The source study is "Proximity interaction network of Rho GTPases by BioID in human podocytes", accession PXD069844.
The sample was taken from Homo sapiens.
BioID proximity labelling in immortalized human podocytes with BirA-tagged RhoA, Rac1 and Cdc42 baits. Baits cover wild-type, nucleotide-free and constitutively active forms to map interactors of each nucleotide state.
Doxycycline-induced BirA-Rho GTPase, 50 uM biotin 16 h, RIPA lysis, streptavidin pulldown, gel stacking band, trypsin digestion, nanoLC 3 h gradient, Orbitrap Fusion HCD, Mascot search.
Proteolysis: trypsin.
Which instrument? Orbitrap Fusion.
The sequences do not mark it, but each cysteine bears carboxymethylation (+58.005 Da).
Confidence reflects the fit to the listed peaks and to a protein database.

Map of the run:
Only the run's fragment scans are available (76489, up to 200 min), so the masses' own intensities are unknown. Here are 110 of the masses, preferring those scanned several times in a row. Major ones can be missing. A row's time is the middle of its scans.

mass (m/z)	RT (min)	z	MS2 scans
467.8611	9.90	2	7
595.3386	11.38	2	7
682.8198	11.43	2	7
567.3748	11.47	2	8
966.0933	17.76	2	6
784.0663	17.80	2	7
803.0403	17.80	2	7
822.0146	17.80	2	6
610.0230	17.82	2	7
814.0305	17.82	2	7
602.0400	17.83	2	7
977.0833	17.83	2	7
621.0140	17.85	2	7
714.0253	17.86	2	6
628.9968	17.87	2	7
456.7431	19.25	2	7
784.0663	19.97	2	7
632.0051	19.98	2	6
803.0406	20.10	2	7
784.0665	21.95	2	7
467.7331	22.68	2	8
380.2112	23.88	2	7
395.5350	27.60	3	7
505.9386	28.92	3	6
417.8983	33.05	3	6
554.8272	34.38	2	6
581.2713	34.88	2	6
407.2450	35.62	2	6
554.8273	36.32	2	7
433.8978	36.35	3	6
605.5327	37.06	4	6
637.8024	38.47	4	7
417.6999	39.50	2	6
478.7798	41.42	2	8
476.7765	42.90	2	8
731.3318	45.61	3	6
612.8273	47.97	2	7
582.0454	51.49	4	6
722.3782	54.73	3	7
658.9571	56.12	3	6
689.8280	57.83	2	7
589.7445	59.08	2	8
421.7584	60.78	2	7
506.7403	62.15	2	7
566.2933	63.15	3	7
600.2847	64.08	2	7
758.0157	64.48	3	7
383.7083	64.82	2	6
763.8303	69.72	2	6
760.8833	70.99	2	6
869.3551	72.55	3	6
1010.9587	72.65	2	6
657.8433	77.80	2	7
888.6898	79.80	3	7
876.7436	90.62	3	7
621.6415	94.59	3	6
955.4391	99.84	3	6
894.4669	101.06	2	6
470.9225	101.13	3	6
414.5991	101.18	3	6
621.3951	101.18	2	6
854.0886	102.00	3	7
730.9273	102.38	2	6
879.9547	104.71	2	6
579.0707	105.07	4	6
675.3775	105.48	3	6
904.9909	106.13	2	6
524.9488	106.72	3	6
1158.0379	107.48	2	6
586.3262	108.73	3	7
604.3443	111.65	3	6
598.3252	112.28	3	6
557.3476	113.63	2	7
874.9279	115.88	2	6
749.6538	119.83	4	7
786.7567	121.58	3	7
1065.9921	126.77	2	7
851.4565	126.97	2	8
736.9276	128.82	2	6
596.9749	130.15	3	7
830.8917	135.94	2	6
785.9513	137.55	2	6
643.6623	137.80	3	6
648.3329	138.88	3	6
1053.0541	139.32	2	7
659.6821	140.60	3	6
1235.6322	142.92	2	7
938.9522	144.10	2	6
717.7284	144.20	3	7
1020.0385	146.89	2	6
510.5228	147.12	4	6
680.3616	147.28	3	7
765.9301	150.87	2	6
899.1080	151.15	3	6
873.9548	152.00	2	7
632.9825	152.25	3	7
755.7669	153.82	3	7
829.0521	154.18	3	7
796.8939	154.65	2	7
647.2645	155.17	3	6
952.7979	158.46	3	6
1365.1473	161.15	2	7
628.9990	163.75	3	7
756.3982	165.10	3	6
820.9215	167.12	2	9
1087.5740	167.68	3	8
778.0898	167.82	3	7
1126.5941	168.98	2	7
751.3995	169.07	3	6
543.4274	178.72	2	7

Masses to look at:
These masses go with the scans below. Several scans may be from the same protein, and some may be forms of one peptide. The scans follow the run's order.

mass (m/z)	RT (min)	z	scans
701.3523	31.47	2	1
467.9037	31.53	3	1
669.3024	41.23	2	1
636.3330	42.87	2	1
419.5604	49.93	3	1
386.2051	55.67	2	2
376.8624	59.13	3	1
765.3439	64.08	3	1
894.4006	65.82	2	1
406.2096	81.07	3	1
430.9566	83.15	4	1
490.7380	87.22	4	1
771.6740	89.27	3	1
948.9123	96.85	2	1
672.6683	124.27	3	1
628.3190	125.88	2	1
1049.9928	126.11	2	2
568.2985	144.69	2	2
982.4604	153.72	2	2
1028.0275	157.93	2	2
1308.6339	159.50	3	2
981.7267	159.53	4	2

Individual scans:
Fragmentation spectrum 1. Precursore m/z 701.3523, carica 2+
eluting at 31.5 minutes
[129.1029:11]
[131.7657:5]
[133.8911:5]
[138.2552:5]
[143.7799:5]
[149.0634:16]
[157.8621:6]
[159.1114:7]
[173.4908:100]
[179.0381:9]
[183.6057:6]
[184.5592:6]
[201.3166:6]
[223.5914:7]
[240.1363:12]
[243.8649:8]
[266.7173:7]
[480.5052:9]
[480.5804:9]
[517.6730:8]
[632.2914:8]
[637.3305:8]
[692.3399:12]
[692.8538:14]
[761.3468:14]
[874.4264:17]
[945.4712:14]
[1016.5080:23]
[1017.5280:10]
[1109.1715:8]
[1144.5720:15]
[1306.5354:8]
Rank 1: EKQAALEEEQAR
Match probability: 0.99
Fragment annotation: 632.2914 -> y5, 761.3468 -> y6, 874.4264 -> y7, 945.4712 -> y8, 1016.5080 -> y9, 1144.5720 -> y10, 240.1363 -> b2-H2O, 692.3399 -> parent-H2O²⁺, 692.8538 -> parent-NH3²⁺

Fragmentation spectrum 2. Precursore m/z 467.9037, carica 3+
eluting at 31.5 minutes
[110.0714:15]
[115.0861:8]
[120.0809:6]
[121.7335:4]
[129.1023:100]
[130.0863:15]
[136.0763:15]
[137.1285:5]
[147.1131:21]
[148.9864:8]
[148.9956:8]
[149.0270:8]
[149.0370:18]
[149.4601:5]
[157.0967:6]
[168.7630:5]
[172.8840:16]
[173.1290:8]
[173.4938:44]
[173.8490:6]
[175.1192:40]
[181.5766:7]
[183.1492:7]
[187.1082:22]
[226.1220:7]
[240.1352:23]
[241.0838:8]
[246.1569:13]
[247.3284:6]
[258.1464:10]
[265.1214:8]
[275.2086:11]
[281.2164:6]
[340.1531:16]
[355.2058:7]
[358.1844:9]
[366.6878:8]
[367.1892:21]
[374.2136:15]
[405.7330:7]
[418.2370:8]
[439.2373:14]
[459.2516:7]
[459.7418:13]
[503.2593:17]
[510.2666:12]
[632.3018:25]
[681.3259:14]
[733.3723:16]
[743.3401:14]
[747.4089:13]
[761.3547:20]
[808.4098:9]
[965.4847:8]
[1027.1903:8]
Rank 1: EKQAALEEEQAR
Match probability: 0.99
Fragment annotation: 175.1192 -> y1, 246.1569 -> y2, 374.2136 -> y3, 503.2593 -> y4, 632.3018 -> y5, 761.3547 -> y6, 258.1464 -> b2, 743.3401 -> y6-H2O, 240.1352 -> b2-H2O, 439.2373 -> b4-H2O, 510.2666 -> b5-H2O

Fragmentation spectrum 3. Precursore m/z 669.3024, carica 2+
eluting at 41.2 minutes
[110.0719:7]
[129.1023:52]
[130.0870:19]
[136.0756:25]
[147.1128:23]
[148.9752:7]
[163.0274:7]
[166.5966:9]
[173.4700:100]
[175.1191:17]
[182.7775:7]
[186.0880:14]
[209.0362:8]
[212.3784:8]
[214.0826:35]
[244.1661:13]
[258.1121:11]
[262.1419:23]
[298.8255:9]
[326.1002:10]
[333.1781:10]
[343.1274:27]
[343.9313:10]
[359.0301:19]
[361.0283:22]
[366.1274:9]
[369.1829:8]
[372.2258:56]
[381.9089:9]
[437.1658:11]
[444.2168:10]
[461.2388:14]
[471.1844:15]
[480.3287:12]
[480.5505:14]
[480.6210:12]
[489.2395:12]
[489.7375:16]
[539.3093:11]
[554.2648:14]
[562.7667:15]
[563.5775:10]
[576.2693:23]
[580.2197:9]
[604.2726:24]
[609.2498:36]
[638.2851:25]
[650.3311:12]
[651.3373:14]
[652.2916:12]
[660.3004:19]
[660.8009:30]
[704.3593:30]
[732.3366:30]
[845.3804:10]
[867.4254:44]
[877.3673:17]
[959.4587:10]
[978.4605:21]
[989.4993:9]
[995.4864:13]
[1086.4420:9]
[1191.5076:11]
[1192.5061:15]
Rank 1: [Formyl]-NAEQYKDQADK
Match probability: 0.90
Fragment annotation: 147.1128 -> y1, 262.1419 -> y2, 333.1781 -> y3, 461.2388 -> y4, 576.2693 -> y5, 704.3593 -> y6, 867.4254 -> y7, 995.4864 -> y8, 562.7667 -> y9²⁺, 214.0826 -> b2, 343.1274 -> b3, 471.1844 -> b4, 877.3673 -> b7, 1191.5076 -> b10, 129.1023 -> y1-H2O, 130.0870 -> y1-NH3, 444.2168 -> y4-NH3, 978.4605 -> y8-NH3, 489.2395 -> y8-H2O²⁺, 489.7375 -> y8-NH3²⁺, 326.1002 -> b3-NH3, 186.0880 -> a2, 660.3004 -> parent-H2O²⁺, 660.8009 -> parent-NH3²⁺, 258.1121 -> internal EQ, 136.0756 -> immonium Y, 1192.5061 -> b10 iso1

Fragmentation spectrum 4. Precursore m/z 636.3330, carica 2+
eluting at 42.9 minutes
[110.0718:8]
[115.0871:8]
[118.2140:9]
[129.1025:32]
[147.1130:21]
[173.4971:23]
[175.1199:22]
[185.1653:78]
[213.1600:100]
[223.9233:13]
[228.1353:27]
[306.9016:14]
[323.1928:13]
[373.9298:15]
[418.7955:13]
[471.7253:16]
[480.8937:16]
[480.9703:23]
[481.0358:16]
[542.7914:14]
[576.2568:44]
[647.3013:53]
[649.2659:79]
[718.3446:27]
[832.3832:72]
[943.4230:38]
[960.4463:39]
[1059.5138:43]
Rank 1: VLVQNAAGS[Formyl]QEK
Match probability: 0.85
Not ruled out: something else (prob. 0.15)
Fragment annotation: 147.1130 -> y1, 576.2568 -> y5, 647.3013 -> y6, 718.3446 -> y7, 832.3832 -> y8, 960.4463 -> y9, 1059.5138 -> y10, 213.1600 -> b2, 129.1025 -> y1-H2O, 943.4230 -> y9-NH3, 471.7253 -> y9-H2O²⁺, 185.1653 -> a2, 228.1353 -> internal VQ

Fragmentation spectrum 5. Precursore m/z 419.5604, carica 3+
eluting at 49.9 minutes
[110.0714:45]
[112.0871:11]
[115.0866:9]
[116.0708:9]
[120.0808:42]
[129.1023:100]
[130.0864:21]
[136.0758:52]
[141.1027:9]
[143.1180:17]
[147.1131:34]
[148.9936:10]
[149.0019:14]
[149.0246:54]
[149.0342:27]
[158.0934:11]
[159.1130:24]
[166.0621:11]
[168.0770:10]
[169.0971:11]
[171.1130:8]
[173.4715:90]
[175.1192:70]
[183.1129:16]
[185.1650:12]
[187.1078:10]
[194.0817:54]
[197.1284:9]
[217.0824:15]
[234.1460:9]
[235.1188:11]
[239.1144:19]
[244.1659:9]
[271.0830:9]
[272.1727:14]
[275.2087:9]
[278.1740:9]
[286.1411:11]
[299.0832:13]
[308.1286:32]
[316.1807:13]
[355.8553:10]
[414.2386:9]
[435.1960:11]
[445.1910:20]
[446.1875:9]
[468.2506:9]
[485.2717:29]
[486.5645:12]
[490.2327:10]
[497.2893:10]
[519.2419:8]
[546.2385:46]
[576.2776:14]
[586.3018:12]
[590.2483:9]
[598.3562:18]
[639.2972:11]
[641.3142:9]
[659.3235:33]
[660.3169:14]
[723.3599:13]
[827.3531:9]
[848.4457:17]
Rank 1: KAVDALLTHCK
Match probability: 0.99
Fragment annotation: 147.1131 -> y1, 308.1286 -> y2, 445.1910 -> y3, 546.2385 -> y4, 659.3235 -> y5, 414.2386 -> b4, 485.2717 -> b5, 598.3562 -> b6, 129.1023 -> y1-H2O, 130.0864 -> y1-NH3, 641.3142 -> y5-H2O, 183.1129 -> b2-NH3, 141.1027 -> b3-H2O²⁺, 468.2506 -> b5-NH3, 286.1411 -> internal AVD, 110.0714 -> immonium H

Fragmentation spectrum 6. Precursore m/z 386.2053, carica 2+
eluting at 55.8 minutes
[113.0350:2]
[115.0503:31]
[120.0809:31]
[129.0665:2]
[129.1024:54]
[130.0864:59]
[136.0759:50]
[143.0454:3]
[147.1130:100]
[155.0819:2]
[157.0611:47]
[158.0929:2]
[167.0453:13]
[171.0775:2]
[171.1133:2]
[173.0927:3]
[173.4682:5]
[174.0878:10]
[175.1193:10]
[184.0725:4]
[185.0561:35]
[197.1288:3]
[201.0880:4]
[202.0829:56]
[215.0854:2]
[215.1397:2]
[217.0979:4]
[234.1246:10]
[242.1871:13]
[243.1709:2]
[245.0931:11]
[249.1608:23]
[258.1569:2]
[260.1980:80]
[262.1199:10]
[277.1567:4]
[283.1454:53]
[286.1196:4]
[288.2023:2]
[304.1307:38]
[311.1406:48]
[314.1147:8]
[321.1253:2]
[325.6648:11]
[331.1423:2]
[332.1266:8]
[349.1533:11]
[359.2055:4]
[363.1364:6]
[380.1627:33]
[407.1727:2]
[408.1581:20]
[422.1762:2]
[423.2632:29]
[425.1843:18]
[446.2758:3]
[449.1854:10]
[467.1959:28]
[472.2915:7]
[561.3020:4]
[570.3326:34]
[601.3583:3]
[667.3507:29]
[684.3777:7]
Rank 1: not identified

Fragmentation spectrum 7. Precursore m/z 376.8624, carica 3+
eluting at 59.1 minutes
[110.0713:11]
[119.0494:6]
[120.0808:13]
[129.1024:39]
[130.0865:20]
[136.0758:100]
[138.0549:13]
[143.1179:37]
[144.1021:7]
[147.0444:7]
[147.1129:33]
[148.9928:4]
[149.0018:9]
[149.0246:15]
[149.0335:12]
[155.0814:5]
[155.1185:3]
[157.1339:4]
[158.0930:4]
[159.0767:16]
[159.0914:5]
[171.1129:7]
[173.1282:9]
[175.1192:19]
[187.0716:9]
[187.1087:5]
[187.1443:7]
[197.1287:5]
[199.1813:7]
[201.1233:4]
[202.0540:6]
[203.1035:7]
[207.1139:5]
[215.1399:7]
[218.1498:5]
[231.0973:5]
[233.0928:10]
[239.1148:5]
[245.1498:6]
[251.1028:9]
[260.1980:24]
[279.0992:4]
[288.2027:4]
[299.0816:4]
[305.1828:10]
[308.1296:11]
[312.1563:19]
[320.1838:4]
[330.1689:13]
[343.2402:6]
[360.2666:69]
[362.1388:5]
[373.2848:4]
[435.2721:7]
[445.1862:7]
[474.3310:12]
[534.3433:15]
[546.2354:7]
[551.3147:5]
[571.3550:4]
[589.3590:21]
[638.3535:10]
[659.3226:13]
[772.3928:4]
Compared with scan 5, this peptide measures about 128.09 Da lighter. Recurring here: that scan's y1, y2, y3, y4 and y5.
Rank 1: AVDALLTHCK
Match probability: 0.99
Fragment annotation: 147.1129 -> y1, 308.1296 -> y2, 445.1862 -> y3, 546.2354 -> y4, 659.3226 -> y5, 330.1689 -> y5²⁺, 772.3928 -> y6, 171.1129 -> b2, 129.1024 -> y1-H2O, 130.0865 -> y1-NH3, 143.1179 -> a2, 110.0713 -> immonium H

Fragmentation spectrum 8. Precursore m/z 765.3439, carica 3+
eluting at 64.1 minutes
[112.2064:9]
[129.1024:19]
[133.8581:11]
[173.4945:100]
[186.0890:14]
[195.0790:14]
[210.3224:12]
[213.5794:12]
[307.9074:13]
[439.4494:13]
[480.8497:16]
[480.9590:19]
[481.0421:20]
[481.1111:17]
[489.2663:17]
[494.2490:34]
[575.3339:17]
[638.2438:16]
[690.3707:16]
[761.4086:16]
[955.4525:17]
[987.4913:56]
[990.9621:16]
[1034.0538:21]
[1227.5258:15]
Rank 1: unassigned

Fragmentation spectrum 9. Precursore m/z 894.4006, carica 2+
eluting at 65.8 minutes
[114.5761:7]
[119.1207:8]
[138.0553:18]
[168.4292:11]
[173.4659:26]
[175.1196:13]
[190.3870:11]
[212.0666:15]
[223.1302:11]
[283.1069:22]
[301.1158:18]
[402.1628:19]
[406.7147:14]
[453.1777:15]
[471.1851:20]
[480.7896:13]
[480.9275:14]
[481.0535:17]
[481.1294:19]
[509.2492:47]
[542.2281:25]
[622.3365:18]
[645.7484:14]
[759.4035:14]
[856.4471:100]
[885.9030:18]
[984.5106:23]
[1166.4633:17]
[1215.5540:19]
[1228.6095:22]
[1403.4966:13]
Rank 1: [Formyl]-NSATSADEQPHIGNYR
Match probability: 0.90
Fragment annotation: 175.1196 -> y1, 509.2492 -> y4, 622.3365 -> y5, 759.4035 -> y6, 856.4471 -> y7, 984.5106 -> y8, 301.1158 -> b3, 402.1628 -> b4, 1166.4633 -> b11, 212.0666 -> b2-H2O, 283.1069 -> b3-H2O, 471.1851 -> b5-H2O, 542.2281 -> b6-H2O, 885.9030 -> parent-NH3²⁺

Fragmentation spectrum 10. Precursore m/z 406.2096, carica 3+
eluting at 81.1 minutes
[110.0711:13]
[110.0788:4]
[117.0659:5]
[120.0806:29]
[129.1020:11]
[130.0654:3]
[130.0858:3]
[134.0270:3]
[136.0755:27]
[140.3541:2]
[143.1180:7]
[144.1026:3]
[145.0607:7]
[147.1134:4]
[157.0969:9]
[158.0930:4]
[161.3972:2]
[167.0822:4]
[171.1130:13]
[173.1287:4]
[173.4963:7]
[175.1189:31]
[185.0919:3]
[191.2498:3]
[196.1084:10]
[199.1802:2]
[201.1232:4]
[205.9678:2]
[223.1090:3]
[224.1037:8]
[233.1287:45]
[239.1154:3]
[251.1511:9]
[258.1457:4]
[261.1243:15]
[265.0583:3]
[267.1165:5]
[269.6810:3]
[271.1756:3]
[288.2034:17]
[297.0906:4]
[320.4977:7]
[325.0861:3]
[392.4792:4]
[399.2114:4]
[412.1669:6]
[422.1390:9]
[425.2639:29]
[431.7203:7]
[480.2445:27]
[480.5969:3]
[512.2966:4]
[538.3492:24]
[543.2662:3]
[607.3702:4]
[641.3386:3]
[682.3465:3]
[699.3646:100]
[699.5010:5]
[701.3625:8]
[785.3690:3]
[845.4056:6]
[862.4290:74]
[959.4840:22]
Rank 1: IGSPYCLHLR
Match probability: 0.99
Fragment annotation: 175.1189 -> y1, 288.2034 -> y2, 425.2639 -> y3, 538.3492 -> y4, 269.6810 -> y4²⁺, 699.3646 -> y5, 862.4290 -> y6, 431.7203 -> y6²⁺, 959.4840 -> y7, 480.2445 -> y7²⁺, 320.4977 -> y7³⁺, 171.1130 -> b2, 258.1457 -> b3, 158.0930 -> y1-NH3, 271.1756 -> y2-NH3, 682.3465 -> y5-NH3, 845.4056 -> y6-NH3, 543.2662 -> y9-H2O²⁺, 143.1180 -> a2, 117.0659 -> internal GS-CO, 145.0607 -> internal GS, 157.0969 -> internal SP-CO, 167.0822 -> internal SP-H2O, 185.0919 -> internal SP, 233.1287 -> internal PY-CO, 251.1511 -> internal LH, 261.1243 -> internal PY, 297.0906 -> internal YC-CO, 325.0861 -> internal YC, 412.1669 -> internal CLH, 422.1390 -> internal PYC, 785.3690 -> internal PYCLHL, 110.0711 -> immonium H, 136.0755 -> immonium Y

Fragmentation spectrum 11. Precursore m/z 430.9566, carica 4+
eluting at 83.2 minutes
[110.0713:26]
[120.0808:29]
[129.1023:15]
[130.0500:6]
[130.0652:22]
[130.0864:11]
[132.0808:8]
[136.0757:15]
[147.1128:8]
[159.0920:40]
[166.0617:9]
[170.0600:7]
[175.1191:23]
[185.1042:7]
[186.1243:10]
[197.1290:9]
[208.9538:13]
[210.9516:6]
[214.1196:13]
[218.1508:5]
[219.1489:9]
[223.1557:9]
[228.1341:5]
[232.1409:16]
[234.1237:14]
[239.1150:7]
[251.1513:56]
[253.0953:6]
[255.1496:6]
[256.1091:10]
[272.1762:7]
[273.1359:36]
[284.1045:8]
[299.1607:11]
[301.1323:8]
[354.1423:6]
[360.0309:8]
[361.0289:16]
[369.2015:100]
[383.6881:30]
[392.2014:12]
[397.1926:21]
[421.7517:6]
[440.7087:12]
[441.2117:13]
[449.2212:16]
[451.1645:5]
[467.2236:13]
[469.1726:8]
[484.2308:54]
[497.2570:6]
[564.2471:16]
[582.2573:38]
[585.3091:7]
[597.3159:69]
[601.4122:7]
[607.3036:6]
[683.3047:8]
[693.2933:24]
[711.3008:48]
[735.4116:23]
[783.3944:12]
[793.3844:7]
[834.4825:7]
Rank 1: LHTDDELNWLDHGR
Match probability: 0.99
Fragment annotation: 175.1191 -> y1, 232.1409 -> y2, 369.2015 -> y3, 185.1042 -> y3²⁺, 484.2308 -> y4, 597.3159 -> y5, 299.1607 -> y5²⁺, 783.3944 -> y6, 392.2014 -> y6²⁺, 449.2212 -> y7²⁺, 251.1513 -> b2, 467.2236 -> b4, 582.2573 -> b5, 711.3008 -> b6, 383.6881 -> y6-NH3²⁺, 440.7087 -> y7-NH3²⁺, 497.2570 -> y8-NH3²⁺, 564.2471 -> b5-H2O, 693.2933 -> b6-H2O, 223.1557 -> a2, 683.3047 -> a6, 228.1341 -> internal LN, 239.1150 -> internal HT, 253.0953 -> internal DH, 273.1359 -> internal NW-CO, 301.1323 -> internal NW, 354.1423 -> internal HTD, 469.1726 -> internal HTDD, 110.0713 -> immonium H, 159.0920 -> immonium W, 441.2117 -> y7-NH3²⁺ iso1

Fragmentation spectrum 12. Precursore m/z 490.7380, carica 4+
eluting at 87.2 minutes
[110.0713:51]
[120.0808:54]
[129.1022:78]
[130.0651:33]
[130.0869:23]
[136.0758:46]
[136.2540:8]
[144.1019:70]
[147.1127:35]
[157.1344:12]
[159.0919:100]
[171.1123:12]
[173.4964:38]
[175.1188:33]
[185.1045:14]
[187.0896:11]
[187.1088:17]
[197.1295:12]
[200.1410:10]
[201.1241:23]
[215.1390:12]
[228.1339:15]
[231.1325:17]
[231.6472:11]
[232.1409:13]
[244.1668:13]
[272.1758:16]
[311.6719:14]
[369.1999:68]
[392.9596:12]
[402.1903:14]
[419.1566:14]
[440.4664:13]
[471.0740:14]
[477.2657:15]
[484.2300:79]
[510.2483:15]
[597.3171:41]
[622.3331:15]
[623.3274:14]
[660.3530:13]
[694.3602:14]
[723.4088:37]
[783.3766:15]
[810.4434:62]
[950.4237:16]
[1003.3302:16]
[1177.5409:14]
Against scan 11, this peptide measures about 239.13 Da heavier. Shared peaks include scan 11's y1, y2, y3, y3²⁺, y4, y5 and y6. Shifted by that mass: that scan's b6 to 950.4237 (b8 here).
Rank 1: [Gln->pyro-Glu]-QKLHTDDELNWLDHGR
Match probability: 0.90
Fragment annotation: 175.1188 -> y1, 232.1409 -> y2, 369.1999 -> y3, 185.1045 -> y3²⁺, 484.2300 -> y4, 597.3171 -> y5, 783.3766 -> y6, 950.4237 -> b8, 1177.5409 -> b10, 402.1903 -> b7-H2O²⁺, 110.0713 -> immonium H, 159.0919 -> immonium W

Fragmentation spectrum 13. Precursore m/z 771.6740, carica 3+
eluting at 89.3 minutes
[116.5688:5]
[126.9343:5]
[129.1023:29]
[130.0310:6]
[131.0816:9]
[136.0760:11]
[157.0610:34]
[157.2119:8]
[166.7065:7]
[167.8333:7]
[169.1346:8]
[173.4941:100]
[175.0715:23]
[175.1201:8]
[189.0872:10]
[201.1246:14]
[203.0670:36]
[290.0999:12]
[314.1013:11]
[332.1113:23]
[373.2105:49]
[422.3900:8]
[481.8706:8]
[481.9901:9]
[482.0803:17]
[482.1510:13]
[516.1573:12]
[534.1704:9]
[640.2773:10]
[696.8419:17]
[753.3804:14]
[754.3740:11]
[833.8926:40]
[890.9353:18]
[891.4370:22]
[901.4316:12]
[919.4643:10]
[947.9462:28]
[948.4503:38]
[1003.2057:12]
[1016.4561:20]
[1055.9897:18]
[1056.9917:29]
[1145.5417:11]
Rank 1: SDSEDICLFTKDEPNSTPEK
Match probability: 0.99
Fragment annotation: 373.2105 -> y3, 901.4316 -> y8, 1016.4561 -> y9, 696.8419 -> y12²⁺, 753.3804 -> y13²⁺, 833.8926 -> y14²⁺, 947.9462 -> y16²⁺, 1055.9897 -> y18²⁺, 203.0670 -> b2, 290.0999 -> b3, 534.1704 -> b5, 129.1023 -> y1-H2O, 754.3740 -> y7-H2O, 516.1573 -> b5-H2O, 640.2773 -> b11-H2O²⁺, 175.0715 -> a2, 314.1013 -> internal DSE-H2O, 332.1113 -> internal DSE, 948.4503 -> y16²⁺ iso1

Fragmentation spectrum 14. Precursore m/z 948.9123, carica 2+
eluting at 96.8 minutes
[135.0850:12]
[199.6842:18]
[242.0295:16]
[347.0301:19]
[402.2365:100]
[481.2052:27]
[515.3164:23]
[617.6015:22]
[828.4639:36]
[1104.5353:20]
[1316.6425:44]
Rank 1: SCGSSTPDEFPTDIPGTK
Match probability: 0.60
Not ruled out: something else (prob. 0.40)
Fragment annotation: 402.2365 -> y4, 515.3164 -> y5, 1104.5353 -> y10, 1316.6425 -> y12

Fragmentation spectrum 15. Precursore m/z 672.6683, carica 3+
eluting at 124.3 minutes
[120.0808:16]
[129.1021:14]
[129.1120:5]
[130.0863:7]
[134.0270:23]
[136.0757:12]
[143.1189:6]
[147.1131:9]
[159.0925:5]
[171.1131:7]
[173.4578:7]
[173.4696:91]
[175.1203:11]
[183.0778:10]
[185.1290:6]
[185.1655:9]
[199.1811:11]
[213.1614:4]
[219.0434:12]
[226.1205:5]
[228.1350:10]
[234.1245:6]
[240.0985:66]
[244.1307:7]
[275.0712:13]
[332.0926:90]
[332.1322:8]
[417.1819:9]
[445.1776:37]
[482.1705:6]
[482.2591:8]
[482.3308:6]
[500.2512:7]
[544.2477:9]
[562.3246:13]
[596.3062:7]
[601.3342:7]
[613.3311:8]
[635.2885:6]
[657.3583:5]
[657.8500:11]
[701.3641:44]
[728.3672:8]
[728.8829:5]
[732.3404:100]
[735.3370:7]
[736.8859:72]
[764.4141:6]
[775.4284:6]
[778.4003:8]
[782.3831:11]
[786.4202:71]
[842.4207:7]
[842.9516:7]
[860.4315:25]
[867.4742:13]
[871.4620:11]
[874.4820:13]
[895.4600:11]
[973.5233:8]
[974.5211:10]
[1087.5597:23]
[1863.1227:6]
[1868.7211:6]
Rank 1: [Acetyl]-ACGLVASNLNLKPGECLR
Match probability: 0.99
Fragment annotation: 175.1203 -> y1, 635.2885 -> y5, 732.3404 -> y6, 860.4315 -> y7, 973.5233 -> y8, 1087.5597 -> y9, 657.8500 -> y11²⁺, 701.3641 -> y12²⁺, 736.8859 -> y13²⁺, 786.4202 -> y14²⁺, 842.9516 -> y15²⁺, 871.4620 -> y16²⁺, 275.0712 -> b2, 332.0926 -> b3, 445.1776 -> b4, 544.2477 -> b5, 842.4207 -> y7-H2O, 728.3672 -> y13-NH3²⁺, 417.1819 -> a4, 143.1189 -> internal GL-CO, 171.1131 -> internal GL, 185.1655 -> internal LV-CO, 213.1614 -> internal LV, 219.0434 -> internal CG, 228.1350 -> internal NL, 332.1322 -> internal CGL, 974.5211 -> y8 iso1

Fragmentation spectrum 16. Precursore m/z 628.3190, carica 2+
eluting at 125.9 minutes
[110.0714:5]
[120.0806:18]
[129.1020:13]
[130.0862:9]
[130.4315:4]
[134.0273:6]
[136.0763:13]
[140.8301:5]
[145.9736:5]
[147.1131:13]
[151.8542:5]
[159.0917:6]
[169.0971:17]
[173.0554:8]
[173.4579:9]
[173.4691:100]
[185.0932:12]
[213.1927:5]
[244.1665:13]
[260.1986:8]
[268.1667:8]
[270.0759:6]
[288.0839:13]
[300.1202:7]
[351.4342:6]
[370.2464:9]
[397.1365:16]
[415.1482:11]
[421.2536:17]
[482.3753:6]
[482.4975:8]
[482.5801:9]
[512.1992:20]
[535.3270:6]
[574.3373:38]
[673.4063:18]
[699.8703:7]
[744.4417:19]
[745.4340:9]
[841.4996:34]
Rank 1: [Formyl]-VGDDPAVWQLK
Match probability: 0.85
Not ruled out: something else (prob. 0.15)
Fragment annotation: 147.1131 -> y1, 260.1986 -> y2, 574.3373 -> y4, 673.4063 -> y5, 744.4417 -> y6, 841.4996 -> y7, 421.2536 -> y7²⁺, 185.0932 -> b2, 300.1202 -> b3, 415.1482 -> b4, 512.1992 -> b5, 129.1020 -> y1-H2O, 130.0862 -> y1-NH3, 370.2464 -> y3-H2O, 397.1365 -> b4-H2O, 169.0971 -> internal PA, 173.0554 -> internal GD, 268.1667 -> internal PAV, 288.0839 -> internal GDD, 159.0917 -> immonium W

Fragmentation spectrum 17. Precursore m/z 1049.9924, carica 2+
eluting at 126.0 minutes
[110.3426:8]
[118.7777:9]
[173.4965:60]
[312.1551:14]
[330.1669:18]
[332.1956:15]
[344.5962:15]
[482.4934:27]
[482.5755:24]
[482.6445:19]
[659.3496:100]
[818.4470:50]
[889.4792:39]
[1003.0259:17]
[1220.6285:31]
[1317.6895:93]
Rank 1: LDTFCGSPPYAAPELFQGK
Match probability: 0.90
Fragment annotation: 332.1956 -> y3, 818.4470 -> y7, 889.4792 -> y8, 1220.6285 -> y11, 1317.6895 -> y12, 659.3496 -> y12²⁺, 330.1669 -> b3, 312.1551 -> b3-H2O

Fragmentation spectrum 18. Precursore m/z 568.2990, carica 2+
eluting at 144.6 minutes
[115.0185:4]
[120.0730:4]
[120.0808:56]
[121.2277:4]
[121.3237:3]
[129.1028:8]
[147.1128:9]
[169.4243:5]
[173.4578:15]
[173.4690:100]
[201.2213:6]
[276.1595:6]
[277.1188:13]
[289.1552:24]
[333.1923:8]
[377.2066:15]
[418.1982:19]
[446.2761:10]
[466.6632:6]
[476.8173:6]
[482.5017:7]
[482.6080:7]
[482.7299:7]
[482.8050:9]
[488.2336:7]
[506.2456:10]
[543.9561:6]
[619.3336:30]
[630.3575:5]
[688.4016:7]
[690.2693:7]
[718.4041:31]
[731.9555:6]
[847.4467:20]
Rank 1: [Formyl]-LFEVIETEK
Match probability: 0.85
Not ruled out: something else (prob. 0.15)
Fragment annotation: 147.1128 -> y1, 276.1595 -> y2, 377.2066 -> y3, 506.2456 -> y4, 619.3336 -> y5, 718.4041 -> y6, 847.4467 -> y7, 289.1552 -> b2, 418.1982 -> b3, 630.3575 -> b5, 129.1028 -> y1-H2O, 488.2336 -> y4-H2O, 277.1188 -> internal FE, 120.0808 -> immonium F

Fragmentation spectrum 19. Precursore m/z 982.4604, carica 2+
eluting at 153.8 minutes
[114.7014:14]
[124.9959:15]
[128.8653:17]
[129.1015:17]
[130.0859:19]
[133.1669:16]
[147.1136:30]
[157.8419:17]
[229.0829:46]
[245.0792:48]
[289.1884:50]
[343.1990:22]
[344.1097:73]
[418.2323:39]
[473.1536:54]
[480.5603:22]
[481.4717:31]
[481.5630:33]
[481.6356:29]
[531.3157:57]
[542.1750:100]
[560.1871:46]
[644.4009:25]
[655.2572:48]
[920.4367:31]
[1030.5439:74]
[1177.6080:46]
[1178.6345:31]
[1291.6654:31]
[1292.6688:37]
Rank 1: [Formyl]-EADESLNFEEQILEAAK
Match probability: 0.90
Fragment annotation: 147.1136 -> y1, 289.1884 -> y3, 418.2323 -> y4, 531.3157 -> y5, 644.4009 -> y6, 1030.5439 -> y9, 1177.6080 -> y10, 1291.6654 -> y11, 229.0829 -> b2, 344.1097 -> b3, 473.1536 -> b4, 560.1871 -> b5, 129.1015 -> y1-H2O, 130.0859 -> y1-NH3, 542.1750 -> b5-H2O, 655.2572 -> b6-H2O, 245.0792 -> internal DE, 1292.6688 -> y11 iso1

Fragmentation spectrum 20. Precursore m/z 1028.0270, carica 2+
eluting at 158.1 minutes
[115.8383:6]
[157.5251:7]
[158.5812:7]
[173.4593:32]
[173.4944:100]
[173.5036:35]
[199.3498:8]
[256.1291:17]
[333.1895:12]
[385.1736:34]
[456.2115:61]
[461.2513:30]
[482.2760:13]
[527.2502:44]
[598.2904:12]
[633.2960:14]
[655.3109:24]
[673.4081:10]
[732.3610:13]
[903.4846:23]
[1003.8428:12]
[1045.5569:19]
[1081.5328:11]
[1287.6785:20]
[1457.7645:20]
Rank 1: [Formyl]-LNEAAAGLNQAATELVQASR
Match probability: 0.90
Fragment annotation: 333.1895 -> y3, 461.2513 -> y4, 673.4081 -> y6, 903.4846 -> y8, 1045.5569 -> y10, 1287.6785 -> y12, 1457.7645 -> y14, 256.1291 -> b2, 385.1736 -> b3, 456.2115 -> b4, 527.2502 -> b5, 598.2904 -> b6, 655.3109 -> b7, 1081.5328 -> b11

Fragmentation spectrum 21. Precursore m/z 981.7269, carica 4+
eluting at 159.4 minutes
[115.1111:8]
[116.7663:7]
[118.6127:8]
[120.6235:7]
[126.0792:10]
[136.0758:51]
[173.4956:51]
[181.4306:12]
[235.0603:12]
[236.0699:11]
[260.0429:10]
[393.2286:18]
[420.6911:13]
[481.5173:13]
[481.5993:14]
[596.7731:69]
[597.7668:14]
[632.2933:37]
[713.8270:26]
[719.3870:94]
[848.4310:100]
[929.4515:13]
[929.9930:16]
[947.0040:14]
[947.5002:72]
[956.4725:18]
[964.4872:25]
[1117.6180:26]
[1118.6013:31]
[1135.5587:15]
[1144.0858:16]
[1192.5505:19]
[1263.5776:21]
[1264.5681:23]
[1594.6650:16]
Rank 1: ALCGFTEAAAQAAYLVGVSDPNSQAGQQGLVEPTQFAR
Match probability: 0.60
Not ruled out: something else (prob. 0.40)
Fragment annotation: 393.2286 -> y3, 719.3870 -> y6, 848.4310 -> y7, 947.5002 -> y8, 1117.6180 -> y10, 964.4872 -> y18²⁺, 1192.5505 -> b12, 1263.5776 -> b13, 136.0758 -> immonium Y

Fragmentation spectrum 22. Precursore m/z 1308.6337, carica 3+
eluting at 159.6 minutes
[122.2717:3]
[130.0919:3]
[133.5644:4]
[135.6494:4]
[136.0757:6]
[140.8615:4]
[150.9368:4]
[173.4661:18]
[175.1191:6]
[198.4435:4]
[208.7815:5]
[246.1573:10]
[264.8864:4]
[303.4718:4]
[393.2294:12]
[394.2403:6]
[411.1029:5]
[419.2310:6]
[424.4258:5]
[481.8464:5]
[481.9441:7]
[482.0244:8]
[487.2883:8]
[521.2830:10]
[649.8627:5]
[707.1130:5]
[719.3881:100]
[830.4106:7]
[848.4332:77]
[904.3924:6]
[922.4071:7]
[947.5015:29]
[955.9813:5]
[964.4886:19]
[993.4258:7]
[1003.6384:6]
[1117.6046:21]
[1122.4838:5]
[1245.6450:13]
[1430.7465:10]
Rank 1: ALCGFTEAAAQAAYLVGVSDPNSQAGQQGLVEPTQFAR
Match probability: 0.90
Fragment annotation: 175.1191 -> y1, 246.1573 -> y2, 393.2294 -> y3, 521.2830 -> y4, 719.3881 -> y6, 848.4332 -> y7, 947.5015 -> y8, 1117.6046 -> y10, 1245.6450 -> y11, 1430.7465 -> y13, 964.4886 -> y18²⁺, 922.4071 -> b9, 993.4258 -> b10, 830.4106 -> y7-H2O, 955.9813 -> y18-NH3²⁺, 904.3924 -> b9-H2O, 419.2310 -> internal AAYL, 136.0757 -> immonium Y

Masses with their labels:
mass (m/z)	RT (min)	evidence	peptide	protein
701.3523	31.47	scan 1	EKQAALEEEQAR	PICALM
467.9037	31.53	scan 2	EKQAALEEEQAR	PICALM
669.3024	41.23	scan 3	[Formyl]-NAEQYKDQADK	MYH9
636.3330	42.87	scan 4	VLVQNAAGS[Formyl]QEK	TLN1
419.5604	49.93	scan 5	KAVDALLTHCK	RSL1D1
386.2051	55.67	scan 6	unknown	-
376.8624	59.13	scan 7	AVDALLTHCK	RSL1D1
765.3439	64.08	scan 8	unknown	-
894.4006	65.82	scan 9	[Formyl]-NSATSADEQPHIGNYR	MARK2
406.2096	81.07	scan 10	IGSPYCLHLR	EPB41L5
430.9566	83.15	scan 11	LHTDDELNWLDHGR	TLN1
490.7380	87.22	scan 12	[Gln->pyro-Glu]-QKLHTDDELNWLDHGR	TLN1
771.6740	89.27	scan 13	SDSEDICLFTKDEPNSTPEK	RSL1D1
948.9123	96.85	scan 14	SCGSSTPDEFPTDIPGTK (uncertain)	EIF2S3, if the peptide is right
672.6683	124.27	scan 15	[Acetyl]-ACGLVASNLNLKPGECLR	LGALS1
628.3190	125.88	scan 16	[Formyl]-VGDDPAVWQLK	TLN1
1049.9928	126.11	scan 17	LDTFCGSPPYAAPELFQGK	MARK2 (or a close relative)
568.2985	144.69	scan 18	[Formyl]-LFEVIETEK	MARK2 (or a close relative)
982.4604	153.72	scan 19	[Formyl]-EADESLNFEEQILEAAK	TLN1
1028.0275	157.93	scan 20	[Formyl]-LNEAAAGLNQAATELVQASR	TLN1
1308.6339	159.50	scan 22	ALCGFTEAAAQAAYLVGVSDPNSQAGQQGLVEPTQFAR	TLN1
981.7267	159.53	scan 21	ALCGFTEAAAQAAYLVGVSDPNSQAGQQGLVEPTQFAR (uncertain)	TLN1, if the peptide is right

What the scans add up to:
- Scans 4, 11, 12, 16, 19, 20 and 22: 7 peptides of Talin-1 (TLN1, Q9Y490). These scans cover residues 163-178, 1242-1261, 1432-1469, 2032-2043, 2105-2115 and 2334-2350 of its 2541 residues. Scan 21 may belong here too.
- Scans 5, 7 and 13: 3 peptides of Ribosomal L1 domain-containing protein 1 (RSL1D1, O76021). These scans cover residues 38-48 and 90-109 of its 490 residues.
- Scans 9, 17 and 18: 3 peptides of Serine/threonine-protein kinase MARK2 (MARK2, Q7KZI7). These scans cover residues 39-54, 115-123 and 206-224 of its 788 residues. 2 of the peptides could also come from a close relative.